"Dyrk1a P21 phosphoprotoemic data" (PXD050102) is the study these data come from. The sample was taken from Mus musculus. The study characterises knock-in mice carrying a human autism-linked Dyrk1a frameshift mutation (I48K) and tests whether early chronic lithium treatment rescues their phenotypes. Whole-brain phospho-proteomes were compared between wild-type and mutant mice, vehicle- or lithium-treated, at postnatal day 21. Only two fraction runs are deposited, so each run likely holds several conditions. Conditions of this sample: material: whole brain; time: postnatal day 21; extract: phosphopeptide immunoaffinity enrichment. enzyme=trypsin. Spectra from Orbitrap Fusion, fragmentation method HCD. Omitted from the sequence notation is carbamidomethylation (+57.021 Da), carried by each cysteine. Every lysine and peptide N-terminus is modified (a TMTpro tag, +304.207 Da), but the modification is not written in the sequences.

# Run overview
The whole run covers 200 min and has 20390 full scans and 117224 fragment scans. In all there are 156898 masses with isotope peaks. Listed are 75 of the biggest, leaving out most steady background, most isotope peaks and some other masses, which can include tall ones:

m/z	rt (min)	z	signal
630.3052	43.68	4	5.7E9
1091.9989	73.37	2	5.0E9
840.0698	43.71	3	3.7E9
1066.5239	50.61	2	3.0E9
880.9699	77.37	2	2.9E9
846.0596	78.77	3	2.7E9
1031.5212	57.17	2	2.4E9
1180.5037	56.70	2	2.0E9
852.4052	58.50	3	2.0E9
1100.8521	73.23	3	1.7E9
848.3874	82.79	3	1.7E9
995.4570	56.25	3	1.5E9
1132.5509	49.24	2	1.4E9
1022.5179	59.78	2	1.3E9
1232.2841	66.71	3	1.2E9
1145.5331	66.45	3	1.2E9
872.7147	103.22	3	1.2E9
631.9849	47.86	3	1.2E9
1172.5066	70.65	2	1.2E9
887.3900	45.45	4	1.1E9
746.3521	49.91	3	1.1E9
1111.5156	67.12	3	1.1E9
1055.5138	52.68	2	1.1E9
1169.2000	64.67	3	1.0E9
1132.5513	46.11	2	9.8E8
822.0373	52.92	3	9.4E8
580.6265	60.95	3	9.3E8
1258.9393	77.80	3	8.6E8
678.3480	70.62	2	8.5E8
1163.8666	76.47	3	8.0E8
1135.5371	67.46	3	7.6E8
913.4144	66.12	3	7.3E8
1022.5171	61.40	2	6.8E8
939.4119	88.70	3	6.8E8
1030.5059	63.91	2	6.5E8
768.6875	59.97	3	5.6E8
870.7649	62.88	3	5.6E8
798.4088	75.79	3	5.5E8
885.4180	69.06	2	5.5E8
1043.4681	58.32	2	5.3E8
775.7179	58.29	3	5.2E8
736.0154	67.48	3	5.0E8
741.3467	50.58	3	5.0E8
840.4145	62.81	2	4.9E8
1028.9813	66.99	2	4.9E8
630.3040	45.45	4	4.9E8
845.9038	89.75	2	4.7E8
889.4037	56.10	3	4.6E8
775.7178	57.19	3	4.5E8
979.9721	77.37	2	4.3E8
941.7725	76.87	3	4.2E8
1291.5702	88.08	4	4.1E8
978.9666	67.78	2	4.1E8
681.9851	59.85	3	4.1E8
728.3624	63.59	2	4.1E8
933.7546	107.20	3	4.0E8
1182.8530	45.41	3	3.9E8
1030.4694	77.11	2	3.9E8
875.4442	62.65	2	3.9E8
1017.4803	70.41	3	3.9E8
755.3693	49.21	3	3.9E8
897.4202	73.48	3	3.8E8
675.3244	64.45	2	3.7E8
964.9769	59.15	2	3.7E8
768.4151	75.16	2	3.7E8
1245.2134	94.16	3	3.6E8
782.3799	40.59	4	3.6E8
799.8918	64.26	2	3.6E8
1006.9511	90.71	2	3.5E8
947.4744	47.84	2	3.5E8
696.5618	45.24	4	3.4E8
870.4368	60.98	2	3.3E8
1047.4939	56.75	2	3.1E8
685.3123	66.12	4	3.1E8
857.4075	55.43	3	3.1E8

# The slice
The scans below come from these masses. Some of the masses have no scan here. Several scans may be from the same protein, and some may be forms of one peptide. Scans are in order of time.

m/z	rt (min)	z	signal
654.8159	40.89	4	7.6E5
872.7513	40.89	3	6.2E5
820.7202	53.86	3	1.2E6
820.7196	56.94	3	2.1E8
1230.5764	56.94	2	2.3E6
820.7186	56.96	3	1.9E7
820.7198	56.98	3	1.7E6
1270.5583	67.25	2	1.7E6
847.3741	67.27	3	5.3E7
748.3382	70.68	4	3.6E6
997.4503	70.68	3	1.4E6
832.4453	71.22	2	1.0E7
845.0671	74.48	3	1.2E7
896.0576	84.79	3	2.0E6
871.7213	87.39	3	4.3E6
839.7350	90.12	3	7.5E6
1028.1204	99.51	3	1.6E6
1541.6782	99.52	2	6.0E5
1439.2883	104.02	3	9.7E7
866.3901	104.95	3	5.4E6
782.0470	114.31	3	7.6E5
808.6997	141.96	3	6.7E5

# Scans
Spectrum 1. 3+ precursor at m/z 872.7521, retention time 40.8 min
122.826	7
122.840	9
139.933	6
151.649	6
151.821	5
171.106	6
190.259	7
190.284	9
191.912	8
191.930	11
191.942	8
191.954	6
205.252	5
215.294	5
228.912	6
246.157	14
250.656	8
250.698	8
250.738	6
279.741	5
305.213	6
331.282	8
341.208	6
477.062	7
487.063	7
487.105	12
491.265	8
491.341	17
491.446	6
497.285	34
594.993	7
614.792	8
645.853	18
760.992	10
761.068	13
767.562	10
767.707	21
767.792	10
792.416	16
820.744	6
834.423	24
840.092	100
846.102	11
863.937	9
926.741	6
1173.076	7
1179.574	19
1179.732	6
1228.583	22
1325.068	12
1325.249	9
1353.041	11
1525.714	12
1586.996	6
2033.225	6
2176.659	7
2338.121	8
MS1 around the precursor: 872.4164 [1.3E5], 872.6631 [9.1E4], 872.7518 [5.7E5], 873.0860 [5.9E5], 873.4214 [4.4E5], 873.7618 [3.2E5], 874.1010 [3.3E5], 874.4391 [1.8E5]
Ions assigned: precursor-H3PO4+++ at 840.092, y6++ at 497.285, b8 at 1228.583, y9-H3PO4++ at 645.853, b4 at 792.416, y2 at 246.157, b11-H3PO4 at 1525.714, y13-H3PO4++ at 863.937, b8++ at 614.792, tag ion at 305.213
Peptide: RDTDAYSDLS[Phospho]DGEKEAR
Confidence: 0.90
Alternative assignments: nothing close

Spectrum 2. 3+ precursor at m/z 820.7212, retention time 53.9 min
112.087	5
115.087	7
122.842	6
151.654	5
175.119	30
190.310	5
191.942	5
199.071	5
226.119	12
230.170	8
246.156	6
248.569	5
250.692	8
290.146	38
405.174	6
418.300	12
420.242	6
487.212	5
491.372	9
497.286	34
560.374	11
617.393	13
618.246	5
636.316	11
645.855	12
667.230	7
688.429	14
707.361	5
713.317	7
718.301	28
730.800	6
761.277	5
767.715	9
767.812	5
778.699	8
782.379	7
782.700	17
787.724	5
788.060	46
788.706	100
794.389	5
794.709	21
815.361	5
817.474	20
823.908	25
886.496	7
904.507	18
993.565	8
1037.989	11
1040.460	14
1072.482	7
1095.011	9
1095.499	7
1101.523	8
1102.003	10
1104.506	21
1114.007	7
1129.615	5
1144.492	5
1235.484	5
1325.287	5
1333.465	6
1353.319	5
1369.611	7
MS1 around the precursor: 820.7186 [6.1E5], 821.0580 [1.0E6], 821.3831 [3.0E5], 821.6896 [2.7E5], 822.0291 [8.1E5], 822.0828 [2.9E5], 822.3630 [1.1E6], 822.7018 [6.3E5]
Compared with scan 1, the neutral mass is about 156.09 Da lighter. Recurring here: that scan's y2 and y6++. Moved by the same mass: scan 1's b4 to 636.316 (b3 here), b8 to 1072.482 (b7 here).
Ions assigned: precursor-H3PO4+++ at 788.060, y6++ at 497.286, y1 at 175.119, y9-H3PO4++ at 645.855, b3 at 636.316, y6 at 993.565, b7 at 1072.482, b10-H3PO4 at 1369.611, b1 at 420.242, y2 at 246.156, R-NH3 immonium at 112.087
Peptide: DTDAYSDLS[Phospho]DGEKEAR
Confidence: 0.80
Alternative assignments: something else (prob. 0.20)

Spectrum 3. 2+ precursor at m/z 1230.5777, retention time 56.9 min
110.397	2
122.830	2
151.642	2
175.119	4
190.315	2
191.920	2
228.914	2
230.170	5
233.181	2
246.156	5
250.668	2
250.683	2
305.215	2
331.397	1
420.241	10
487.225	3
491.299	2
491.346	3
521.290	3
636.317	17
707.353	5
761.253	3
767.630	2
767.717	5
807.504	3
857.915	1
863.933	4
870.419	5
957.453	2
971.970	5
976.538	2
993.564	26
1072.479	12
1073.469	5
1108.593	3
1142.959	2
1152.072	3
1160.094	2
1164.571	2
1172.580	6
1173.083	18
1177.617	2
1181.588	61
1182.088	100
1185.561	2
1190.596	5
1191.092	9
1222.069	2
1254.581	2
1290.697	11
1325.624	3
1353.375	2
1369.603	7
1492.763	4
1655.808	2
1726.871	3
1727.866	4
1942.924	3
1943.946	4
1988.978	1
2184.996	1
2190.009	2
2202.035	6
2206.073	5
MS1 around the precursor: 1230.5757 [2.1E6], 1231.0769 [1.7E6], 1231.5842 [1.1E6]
Relative to scan 1, this peptide measures about 156.09 Da lighter. Recurring here: that scan's y2. Moved by the same mass: that scan's b4 to 636.317 (b3 here), b8 to 1072.479 (b7 here).
Ions assigned: precursor-H3PO4++ M+1 at 1182.088, precursor-H3PO4++ at 1181.588, y6 at 993.564, b3 at 636.317, b7 at 1072.479, y9-H3PO4 at 1290.697, b1 at 420.241, b10-H3PO4 at 1369.603, y2 at 246.156, b4 at 707.353, b5 at 870.419, y15-H3PO4++ at 971.970, y13-H3PO4 M+1 at 1727.866, y1 at 175.119, y11-H3PO4 at 1492.763, y13-H3PO4++ at 863.933, y7 at 1108.593, y13-H3PO4 at 1726.871, y4 at 807.504, b2 at 521.290, y15-H3PO4 at 1942.924, precursor-NH3++ at 1222.069, y8-H3PO4 at 1177.617, y12-H3PO4 at 1655.808, b8 at 1185.561, tag ion at 305.215, b6 at 957.453, y6-NH3 at 976.538, b9-H3PO4 at 1254.581
Peptide: DTDAYSDLS[Phospho]DGEKEAR
Confidence: 0.99
Alternative assignments: nothing close

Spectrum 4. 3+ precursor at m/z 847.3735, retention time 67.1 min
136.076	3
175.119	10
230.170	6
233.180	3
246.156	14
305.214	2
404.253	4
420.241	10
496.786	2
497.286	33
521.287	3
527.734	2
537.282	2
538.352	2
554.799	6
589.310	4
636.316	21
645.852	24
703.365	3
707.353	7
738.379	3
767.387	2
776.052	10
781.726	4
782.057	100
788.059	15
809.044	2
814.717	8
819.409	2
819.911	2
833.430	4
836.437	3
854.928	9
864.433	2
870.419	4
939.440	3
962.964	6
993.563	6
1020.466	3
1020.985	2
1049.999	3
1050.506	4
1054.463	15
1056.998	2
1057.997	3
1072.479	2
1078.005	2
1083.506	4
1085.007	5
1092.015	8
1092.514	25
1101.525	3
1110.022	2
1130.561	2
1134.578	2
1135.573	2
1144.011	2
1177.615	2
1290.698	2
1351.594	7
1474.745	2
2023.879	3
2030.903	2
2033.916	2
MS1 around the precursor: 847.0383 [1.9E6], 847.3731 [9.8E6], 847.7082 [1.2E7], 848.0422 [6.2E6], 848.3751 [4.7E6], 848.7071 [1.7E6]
Compared with scan 3, this peptide measures about 79.96 Da heavier. Recurring here: scan 3's b1, b2, b3, b4, b5, y1, y2 and y6.
Ions assigned: y6++ at 497.286, y9-H3PO4++ at 645.852, b3 at 636.316, b7-H3PO4 at 1054.463, y2 at 246.156, b1 at 420.241, y1 at 175.119, precursor-H3PO4+++ at 814.717, b4 at 707.353, y6 at 993.563, y7++ at 554.799, y4++ at 404.253, y8-H3PO4++ at 589.310, b5 at 870.419, y10-H3PO4++ at 703.365, b6-H3PO4 at 939.440, b2 at 521.287, Y immonium at 136.076, y9-H3PO4 at 1290.698, y8-H3PO4 at 1177.615, tag ion at 305.214
Peptide: DTDAYS[Phospho]DLS[Phospho]DGEKEAR
Confidence: 0.99
Alternative assignments: nothing close

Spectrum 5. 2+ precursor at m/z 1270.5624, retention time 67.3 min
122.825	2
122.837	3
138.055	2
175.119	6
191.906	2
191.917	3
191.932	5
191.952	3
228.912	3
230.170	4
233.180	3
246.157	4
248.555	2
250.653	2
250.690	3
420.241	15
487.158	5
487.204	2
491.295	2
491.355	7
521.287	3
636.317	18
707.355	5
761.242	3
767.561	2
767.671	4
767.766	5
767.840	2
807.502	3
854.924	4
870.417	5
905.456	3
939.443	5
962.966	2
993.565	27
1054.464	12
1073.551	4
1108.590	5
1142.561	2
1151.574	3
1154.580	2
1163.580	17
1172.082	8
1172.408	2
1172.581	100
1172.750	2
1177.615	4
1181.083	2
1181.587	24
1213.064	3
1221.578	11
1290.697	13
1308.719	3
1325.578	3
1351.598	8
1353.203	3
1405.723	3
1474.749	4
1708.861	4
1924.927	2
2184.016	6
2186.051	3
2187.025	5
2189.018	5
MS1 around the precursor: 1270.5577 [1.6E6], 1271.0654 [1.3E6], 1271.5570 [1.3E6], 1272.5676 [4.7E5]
Same neutral mass as scan 4, in a different charge state and at about the same time. The peaks in common include scan 4's b1, b2, b3, b4, b5, y1, y2 and y6.
Ions assigned: y6 at 993.565, b3 at 636.317, b1 at 420.241, y9-H3PO4 at 1290.697, b7-H3PO4 at 1054.464, precursor-H3PO4++ at 1221.578, y1 at 175.119, b4 at 707.355, y7 at 1108.590, b5 at 870.417, b6-H3PO4 at 939.443, y2 at 246.157, y8-H3PO4 at 1177.615, y4 at 807.502, b2 at 521.287, y10-H3PO4 at 1405.723
Peptide: DTDAYS[Phospho]DLS[Phospho]DGEKEAR
Confidence: 0.99
Alternative assignments: nothing close

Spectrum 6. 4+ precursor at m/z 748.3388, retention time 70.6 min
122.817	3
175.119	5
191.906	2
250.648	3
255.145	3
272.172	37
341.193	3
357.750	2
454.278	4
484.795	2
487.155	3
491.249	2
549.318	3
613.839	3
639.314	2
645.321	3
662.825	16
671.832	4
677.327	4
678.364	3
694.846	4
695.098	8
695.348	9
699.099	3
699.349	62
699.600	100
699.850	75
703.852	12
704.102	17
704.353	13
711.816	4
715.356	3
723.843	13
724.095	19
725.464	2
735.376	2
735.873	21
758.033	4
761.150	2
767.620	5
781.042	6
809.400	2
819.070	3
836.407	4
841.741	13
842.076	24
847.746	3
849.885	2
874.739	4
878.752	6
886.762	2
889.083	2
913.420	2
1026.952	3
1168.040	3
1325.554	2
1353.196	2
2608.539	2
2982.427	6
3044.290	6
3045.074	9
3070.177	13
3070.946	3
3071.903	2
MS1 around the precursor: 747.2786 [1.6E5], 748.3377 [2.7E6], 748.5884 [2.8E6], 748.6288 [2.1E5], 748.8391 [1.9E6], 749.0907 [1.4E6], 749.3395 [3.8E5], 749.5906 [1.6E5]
Ions assigned: y2 at 272.172, b10++ at 735.873, precursor-H3PO4++++ M+1 at 724.095, precursor-H3PO4++++ at 723.843, y1 at 175.119, b17+++ at 758.033, b15+++ at 677.327, y12-H3PO4++ at 711.816, y4-H3PO4 at 454.278, b9++ at 678.364, b7++ at 549.318, y3-H3PO4 at 341.193, b8++ at 613.839, y2-NH3 at 255.145, b4-NH3 at 725.464, b6++ at 484.795
Peptide: RPLAPEEEEDAGCRDLES[Phospho]LS[Phospho]PR
Confidence: 0.99
Alternative assignments: nothing close

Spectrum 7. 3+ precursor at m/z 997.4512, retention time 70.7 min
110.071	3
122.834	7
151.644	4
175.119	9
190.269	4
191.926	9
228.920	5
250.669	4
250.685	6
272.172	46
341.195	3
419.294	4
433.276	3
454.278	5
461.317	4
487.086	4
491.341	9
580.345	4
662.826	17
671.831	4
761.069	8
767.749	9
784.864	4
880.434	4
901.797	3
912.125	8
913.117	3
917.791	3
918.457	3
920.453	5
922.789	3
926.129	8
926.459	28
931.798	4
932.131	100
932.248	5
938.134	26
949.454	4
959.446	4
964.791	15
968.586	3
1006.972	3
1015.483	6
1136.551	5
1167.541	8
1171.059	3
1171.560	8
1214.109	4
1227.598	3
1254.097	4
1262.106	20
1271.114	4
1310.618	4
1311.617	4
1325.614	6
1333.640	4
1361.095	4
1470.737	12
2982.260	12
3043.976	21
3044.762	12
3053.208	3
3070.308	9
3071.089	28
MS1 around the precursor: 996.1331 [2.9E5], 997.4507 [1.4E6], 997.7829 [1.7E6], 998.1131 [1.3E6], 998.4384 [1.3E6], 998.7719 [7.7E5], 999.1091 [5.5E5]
Ions assigned: y2 at 272.172, precursor-H3PO4+++ at 964.791, b10 at 1470.737, y1 at 175.119, b18-H3PO4++ M+1 at 1171.560, b15++ at 1015.483, y4-H3PO4 at 454.278, b17++ at 1136.551, b1 at 461.317, b14-NH3++ at 949.454, b19-H3PO4++ at 1227.598, b6 at 968.586, y3-H3PO4 at 341.195, b18-H3PO4++ at 1171.059, b15-NH3++ at 1006.972
Peptide: RPLAPEEEEDAGCRDLES[Phospho]LS[Phospho]PR
Confidence: 0.90
Alternative assignments: nothing close

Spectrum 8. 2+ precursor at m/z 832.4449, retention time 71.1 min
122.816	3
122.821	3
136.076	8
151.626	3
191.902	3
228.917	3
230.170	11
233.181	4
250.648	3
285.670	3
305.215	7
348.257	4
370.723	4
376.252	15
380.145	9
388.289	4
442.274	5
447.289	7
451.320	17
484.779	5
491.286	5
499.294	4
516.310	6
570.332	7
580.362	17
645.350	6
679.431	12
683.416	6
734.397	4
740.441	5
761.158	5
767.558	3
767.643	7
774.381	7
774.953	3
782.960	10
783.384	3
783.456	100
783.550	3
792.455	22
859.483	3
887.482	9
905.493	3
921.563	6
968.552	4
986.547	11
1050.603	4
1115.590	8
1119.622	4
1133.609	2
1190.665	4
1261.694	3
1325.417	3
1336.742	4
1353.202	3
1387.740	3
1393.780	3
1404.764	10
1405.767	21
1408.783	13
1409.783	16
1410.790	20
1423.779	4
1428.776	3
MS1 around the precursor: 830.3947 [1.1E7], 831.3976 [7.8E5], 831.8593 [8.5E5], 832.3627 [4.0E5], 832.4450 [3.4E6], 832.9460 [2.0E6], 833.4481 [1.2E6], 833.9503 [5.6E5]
Ions assigned: precursor-H3PO4++ at 783.456, y2 at 580.362, y1 at 451.320, b1 at 376.252, y3 at 679.431, b7-H3PO4 at 986.547, b6-H3PO4 at 887.482, b8-H3PO4 at 1115.590, tag ion at 305.215, b2 at 447.289, b3-H3PO4 at 516.310, b4-H3PO4 at 645.350, y5 at 921.563, y8-H3PO4 at 1190.665, y6 at 1050.603, a1 at 348.257, y7-H3PO4 at 1119.622
Peptide: AAS[Phospho]EELVEK
Confidence: 0.99
Alternative assignments: nothing close

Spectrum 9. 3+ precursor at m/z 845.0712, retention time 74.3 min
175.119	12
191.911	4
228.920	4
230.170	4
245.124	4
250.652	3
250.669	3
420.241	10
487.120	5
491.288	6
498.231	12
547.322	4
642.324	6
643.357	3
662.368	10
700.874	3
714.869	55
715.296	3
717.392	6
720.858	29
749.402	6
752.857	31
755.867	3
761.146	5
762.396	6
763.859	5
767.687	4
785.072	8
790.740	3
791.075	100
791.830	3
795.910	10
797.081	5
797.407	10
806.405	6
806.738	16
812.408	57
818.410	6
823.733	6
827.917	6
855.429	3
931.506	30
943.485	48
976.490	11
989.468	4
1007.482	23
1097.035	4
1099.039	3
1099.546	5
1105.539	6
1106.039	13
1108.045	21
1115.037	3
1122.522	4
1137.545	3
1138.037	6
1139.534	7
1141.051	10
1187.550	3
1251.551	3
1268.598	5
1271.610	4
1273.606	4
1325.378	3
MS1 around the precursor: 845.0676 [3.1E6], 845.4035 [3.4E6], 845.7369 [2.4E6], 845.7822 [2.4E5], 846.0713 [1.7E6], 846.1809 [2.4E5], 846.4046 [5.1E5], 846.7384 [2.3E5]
Ions assigned: precursor-H3PO4+++ at 812.408, b10-H3PO4++ at 714.869, y9-CH4SO at 943.485, y13++ at 752.857, b6-H3PO4 at 931.506, y13-CH4SO++ at 720.858, y9 at 1007.482, internal-PRED at 498.231, y1 at 175.119, b1 at 420.241, b3 at 662.368, precursor-CH4SO+++ at 823.733, y7-CH4SO at 717.392, b4 at 749.402, b12-H3PO4++ at 827.917, b10++ at 763.859, y2-NH3 at 245.124, y5 at 547.322, y9-H2O at 989.468, y11-CH4SO at 1187.550, y11 at 1251.551
Peptide: DLESLS[Phospho]PREDPEM[Oxidation]STALSR
Confidence: 0.98
Alternative assignments: nothing close

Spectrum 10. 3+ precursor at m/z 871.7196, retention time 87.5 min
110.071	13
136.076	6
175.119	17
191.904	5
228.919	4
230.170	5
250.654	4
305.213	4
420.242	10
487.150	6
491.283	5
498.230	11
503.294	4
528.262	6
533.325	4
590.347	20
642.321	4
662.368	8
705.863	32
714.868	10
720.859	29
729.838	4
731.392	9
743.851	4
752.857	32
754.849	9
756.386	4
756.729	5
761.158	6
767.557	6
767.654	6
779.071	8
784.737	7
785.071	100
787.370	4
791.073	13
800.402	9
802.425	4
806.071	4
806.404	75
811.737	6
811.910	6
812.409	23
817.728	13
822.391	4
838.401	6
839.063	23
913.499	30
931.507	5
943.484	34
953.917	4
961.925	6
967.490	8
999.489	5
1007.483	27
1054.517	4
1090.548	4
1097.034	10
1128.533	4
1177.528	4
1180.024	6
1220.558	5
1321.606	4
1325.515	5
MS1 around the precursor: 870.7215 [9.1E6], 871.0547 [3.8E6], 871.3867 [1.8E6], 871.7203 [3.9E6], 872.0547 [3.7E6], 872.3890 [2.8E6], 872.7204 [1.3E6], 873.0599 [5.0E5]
Against scan 9, this peptide measures about 79.95 Da heavier. Recurring here: that scan's b1, b3, y1, y9 and y13++.
Ions assigned: y9-CH4SO at 943.484, y13++ at 752.857, y13-CH4SO++ at 720.859, y9 at 1007.483, precursor-H3PO4+++ at 839.063, y1 at 175.119, b1 at 420.242, b10-H3PO4++ at 754.849, b4-H3PO4 at 731.392, b3 at 662.368, y14-H3PO4++ at 787.370, y13-H2O++ at 743.851, b2 at 533.325, tag ion at 305.213
Peptide: DLES[Phospho]LS[Phospho]PREDPEM[Oxidation]STALSR
Confidence: 0.85
Alternative assignments: something else (prob. 0.15)

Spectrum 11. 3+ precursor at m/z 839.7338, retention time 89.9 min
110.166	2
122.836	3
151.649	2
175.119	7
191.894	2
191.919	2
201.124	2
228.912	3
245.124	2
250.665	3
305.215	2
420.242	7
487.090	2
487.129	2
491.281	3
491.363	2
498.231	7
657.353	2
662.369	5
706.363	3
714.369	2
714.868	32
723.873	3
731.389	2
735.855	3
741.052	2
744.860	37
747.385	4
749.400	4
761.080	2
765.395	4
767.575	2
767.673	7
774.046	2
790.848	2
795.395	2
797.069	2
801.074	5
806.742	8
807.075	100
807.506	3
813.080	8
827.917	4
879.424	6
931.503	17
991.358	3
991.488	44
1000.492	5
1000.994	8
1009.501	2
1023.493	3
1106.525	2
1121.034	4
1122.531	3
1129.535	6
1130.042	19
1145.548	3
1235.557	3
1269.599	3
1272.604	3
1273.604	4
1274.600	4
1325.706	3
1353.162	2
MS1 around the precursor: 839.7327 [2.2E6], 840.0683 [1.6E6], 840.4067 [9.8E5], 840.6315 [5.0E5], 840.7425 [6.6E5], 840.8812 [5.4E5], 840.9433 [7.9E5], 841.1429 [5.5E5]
Relative to scan 9, the neutral mass is about 16.01 Da lighter. Recurring here: that scan's b1, b3, b4 and y1. Shifted by that mass, divided by the ion's charge: that scan's y9 to 991.488, y11 to 1235.557, y13++ to 744.860.
Ions assigned: precursor-H3PO4+++ at 807.075, y9 at 991.488, y13++ at 744.860, b10-H3PO4++ at 714.868, b6-H3PO4 at 931.503, y18-H3PO4++ M+1 at 1000.994, internal-PRED at 498.231, y1 at 175.119, b1 at 420.242, y16-H3PO4++ at 879.424, b3 at 662.369, y18-H3PO4++ at 1000.492, y7 at 765.395, b4 at 749.400, b12-H3PO4++ at 827.917, y7-H2O at 747.385, y11 at 1235.557, y13-H2O++ at 735.855, y2-NH3 at 245.124, internal-SL at 201.124, tag ion at 305.215, b9-H3PO4++ at 657.353, y10 at 1106.525, b4-H2O at 731.389
Peptide: DLESLS[Phospho]PREDPEMSTALSR
Confidence: 0.99
Alternative assignments: nothing close

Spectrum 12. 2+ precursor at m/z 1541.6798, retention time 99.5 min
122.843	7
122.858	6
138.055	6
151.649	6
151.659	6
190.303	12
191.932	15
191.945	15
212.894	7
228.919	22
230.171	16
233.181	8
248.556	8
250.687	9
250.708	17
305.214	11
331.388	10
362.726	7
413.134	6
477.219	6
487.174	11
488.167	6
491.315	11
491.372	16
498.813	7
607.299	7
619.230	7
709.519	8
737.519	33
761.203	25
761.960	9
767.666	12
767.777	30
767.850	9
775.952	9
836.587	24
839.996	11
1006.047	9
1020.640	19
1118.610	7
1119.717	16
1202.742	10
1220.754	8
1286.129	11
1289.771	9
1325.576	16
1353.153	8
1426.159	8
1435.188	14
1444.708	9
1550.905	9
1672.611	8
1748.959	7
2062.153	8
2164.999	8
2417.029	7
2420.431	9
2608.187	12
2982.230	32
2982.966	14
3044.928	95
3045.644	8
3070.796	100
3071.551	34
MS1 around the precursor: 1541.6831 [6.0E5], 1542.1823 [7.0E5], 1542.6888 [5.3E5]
Ions assigned: b1 at 737.519, b2 at 836.587, b4-H3PO4 at 1020.640, b18++ at 1325.576, b5-H3PO4 at 1119.717, tag ion at 305.214, b11-H3PO4++ at 839.996, b10-H3PO4 at 1550.905, b6-H3PO4 at 1220.754, a1 at 709.519, y6 at 619.230, b4 at 1118.610
Peptide: KVS[Phospho]DVTSSGVQS[Phospho]FDEEEGDANN
Confidence: 0.90
Alternative assignments: nothing close

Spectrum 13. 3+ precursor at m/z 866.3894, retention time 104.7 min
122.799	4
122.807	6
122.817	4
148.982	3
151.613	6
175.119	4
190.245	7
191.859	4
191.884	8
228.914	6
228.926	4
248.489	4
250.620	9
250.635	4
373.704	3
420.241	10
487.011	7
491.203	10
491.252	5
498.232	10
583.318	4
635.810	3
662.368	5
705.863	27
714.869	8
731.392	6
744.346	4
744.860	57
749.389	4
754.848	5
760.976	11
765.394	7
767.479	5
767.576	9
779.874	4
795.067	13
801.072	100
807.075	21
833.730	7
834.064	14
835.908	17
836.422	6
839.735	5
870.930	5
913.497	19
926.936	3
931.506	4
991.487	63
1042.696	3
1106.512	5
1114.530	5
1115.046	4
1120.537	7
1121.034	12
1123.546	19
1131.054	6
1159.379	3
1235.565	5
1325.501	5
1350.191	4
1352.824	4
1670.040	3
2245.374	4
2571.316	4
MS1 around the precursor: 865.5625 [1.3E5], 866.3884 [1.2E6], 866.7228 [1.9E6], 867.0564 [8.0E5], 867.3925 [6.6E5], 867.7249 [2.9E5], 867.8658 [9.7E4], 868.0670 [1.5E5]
Compared with scan 11, this peptide measures about 79.97 Da heavier. The peaks in common include that scan's b1, b3, y1, y7, y9, y10, y11 and y13++.
Ions assigned: y9 at 991.487, y13++ at 744.860, y15-H3PO4++ at 835.908, precursor-H3PO4+++ M+1 at 834.064, b1 at 420.241, internal-PRED at 498.232, precursor-H3PO4+++ at 833.730, y7 at 765.394, b4-H3PO4 at 731.392, b3 at 662.368, b10-H3PO4++ at 754.848, y10 at 1106.512, y11 at 1235.565, y1 at 175.119
Peptide: DLES[Phospho]LS[Phospho]PREDPEMSTALSR
Confidence: 0.99
Alternative assignments: nothing close

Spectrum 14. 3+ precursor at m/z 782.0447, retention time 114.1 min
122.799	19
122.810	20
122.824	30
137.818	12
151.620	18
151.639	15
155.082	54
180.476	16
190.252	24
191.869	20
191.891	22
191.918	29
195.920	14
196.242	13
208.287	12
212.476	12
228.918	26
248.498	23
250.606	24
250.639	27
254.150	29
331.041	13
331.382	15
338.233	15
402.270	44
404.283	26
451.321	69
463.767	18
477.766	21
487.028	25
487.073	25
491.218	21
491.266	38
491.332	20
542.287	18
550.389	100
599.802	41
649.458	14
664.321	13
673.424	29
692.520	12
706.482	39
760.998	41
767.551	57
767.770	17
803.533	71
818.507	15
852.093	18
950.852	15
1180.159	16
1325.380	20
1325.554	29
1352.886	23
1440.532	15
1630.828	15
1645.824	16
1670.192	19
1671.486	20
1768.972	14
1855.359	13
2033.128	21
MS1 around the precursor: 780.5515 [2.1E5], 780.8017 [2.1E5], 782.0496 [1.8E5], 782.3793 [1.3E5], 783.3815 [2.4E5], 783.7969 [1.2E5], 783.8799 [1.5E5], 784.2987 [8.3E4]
Ions assigned: y2 at 550.389, y5 at 803.533, y1 at 451.321, y5++ at 402.270, y4 at 706.482, b4-H3PO4 at 673.424, internal-PGV at 254.150, b1 at 404.283, y3 at 649.458
Peptide: VLS[Phospho]STS[Phospho]EEDEPGVVK
Confidence: 0.35
Alternative assignments: VLSS[Phospho]TS[Phospho]EEDEPGVVK (prob. 0.25); VLS[Phospho]ST[Phospho]SEEDEPGVVK (prob. 0.15); VLSS[Phospho]T[Phospho]SEEDEPGVVK (prob. 0.10)

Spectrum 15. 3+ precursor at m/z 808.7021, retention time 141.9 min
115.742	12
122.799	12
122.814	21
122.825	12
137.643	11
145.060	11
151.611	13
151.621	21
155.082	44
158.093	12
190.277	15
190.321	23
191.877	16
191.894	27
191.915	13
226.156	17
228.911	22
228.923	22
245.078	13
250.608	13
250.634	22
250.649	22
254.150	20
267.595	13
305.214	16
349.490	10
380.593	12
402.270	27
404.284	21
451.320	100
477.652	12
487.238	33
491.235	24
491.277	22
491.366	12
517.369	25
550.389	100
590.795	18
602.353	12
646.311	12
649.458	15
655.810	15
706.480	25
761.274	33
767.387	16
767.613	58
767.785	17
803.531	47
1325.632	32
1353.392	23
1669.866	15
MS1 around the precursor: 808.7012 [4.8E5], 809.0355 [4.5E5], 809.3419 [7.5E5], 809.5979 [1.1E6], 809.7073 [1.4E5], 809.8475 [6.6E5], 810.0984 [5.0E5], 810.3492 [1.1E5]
Ions assigned: y1 at 451.320, y2 at 550.389, y5 at 803.531, y5++ at 402.270, b2 at 517.369, y4 at 706.480, b1 at 404.284, internal-PGV at 254.150, tag ion at 305.214, y3 at 649.458
Peptide: VLS[Phospho]S[Phospho]TS[Phospho]EEDEPGVVK
Confidence: 0.30
Alternative assignments: VLSS[Phospho]T[Phospho]S[Phospho]EEDEPGVVK (prob. 0.25); VLS[Phospho]S[Phospho]T[Phospho]SEEDEPGVVK (prob. 0.20); VLS[Phospho]ST[Phospho]S[Phospho]EEDEPGVVK (prob. 0.20)

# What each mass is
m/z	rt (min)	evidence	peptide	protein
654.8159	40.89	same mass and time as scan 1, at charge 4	RDTDAYSDLS[Phospho]DGEKEAR	Fam131b
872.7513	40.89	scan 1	RDTDAYSDLS[Phospho]DGEKEAR	Fam131b
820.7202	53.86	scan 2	DTDAYSDLS[Phospho]DGEKEAR (uncertain)	Fam131b, if the peptide is right
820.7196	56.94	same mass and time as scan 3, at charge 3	DTDAYSDLS[Phospho]DGEKEAR	Fam131b
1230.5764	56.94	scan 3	DTDAYSDLS[Phospho]DGEKEAR	Fam131b
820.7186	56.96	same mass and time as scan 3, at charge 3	DTDAYSDLS[Phospho]DGEKEAR	Fam131b
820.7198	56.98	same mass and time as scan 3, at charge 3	DTDAYSDLS[Phospho]DGEKEAR	Fam131b
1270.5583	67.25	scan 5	DTDAYS[Phospho]DLS[Phospho]DGEKEAR	Fam131b
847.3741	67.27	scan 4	DTDAYS[Phospho]DLS[Phospho]DGEKEAR	Fam131b
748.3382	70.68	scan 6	RPLAPEEEEDAGCRDLES[Phospho]LS[Phospho]PR	Fam131b
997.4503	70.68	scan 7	RPLAPEEEEDAGCRDLES[Phospho]LS[Phospho]PR	Fam131b
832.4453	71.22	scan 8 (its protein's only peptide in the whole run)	AAS[Phospho]EELVEK	Fgd6 (rests on one peptide)
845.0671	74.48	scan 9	DLESLS[Phospho]PREDPEM[Oxidation]STALSR	Fam131b
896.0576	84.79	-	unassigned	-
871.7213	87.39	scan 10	DLES[Phospho]LS[Phospho]PREDPEM[Oxidation]STALSR	Fam131b
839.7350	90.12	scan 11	DLESLS[Phospho]PREDPEMSTALSR	Fam131b
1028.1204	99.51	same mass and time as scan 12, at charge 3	KVS[Phospho]DVTSSGVQS[Phospho]FDEEEGDANN	Fam131b
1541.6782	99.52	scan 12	KVS[Phospho]DVTSSGVQS[Phospho]FDEEEGDANN	Fam131b
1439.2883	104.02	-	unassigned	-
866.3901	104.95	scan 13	DLES[Phospho]LS[Phospho]PREDPEMSTALSR	Fam131b
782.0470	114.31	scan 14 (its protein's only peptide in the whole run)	VLS[Phospho]STS[Phospho]EEDEPGVVK (site uncertain)	Ncoa7 (rests on one peptide)
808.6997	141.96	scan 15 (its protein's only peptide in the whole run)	VLS[Phospho]S[Phospho]TS[Phospho]EEDEPGVVK (site uncertain)	Ncoa7 (rests on one peptide)

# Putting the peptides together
- Scans 1, 3, 4, 5, 6, 7, 9, 10, 11, 12 and 13: 5 peptides of Protein FAM131B (Fam131b, Q3TY60). These scans cover residues 108-124 and 278-332 of its 332 residues. Scan 2 may belong here too.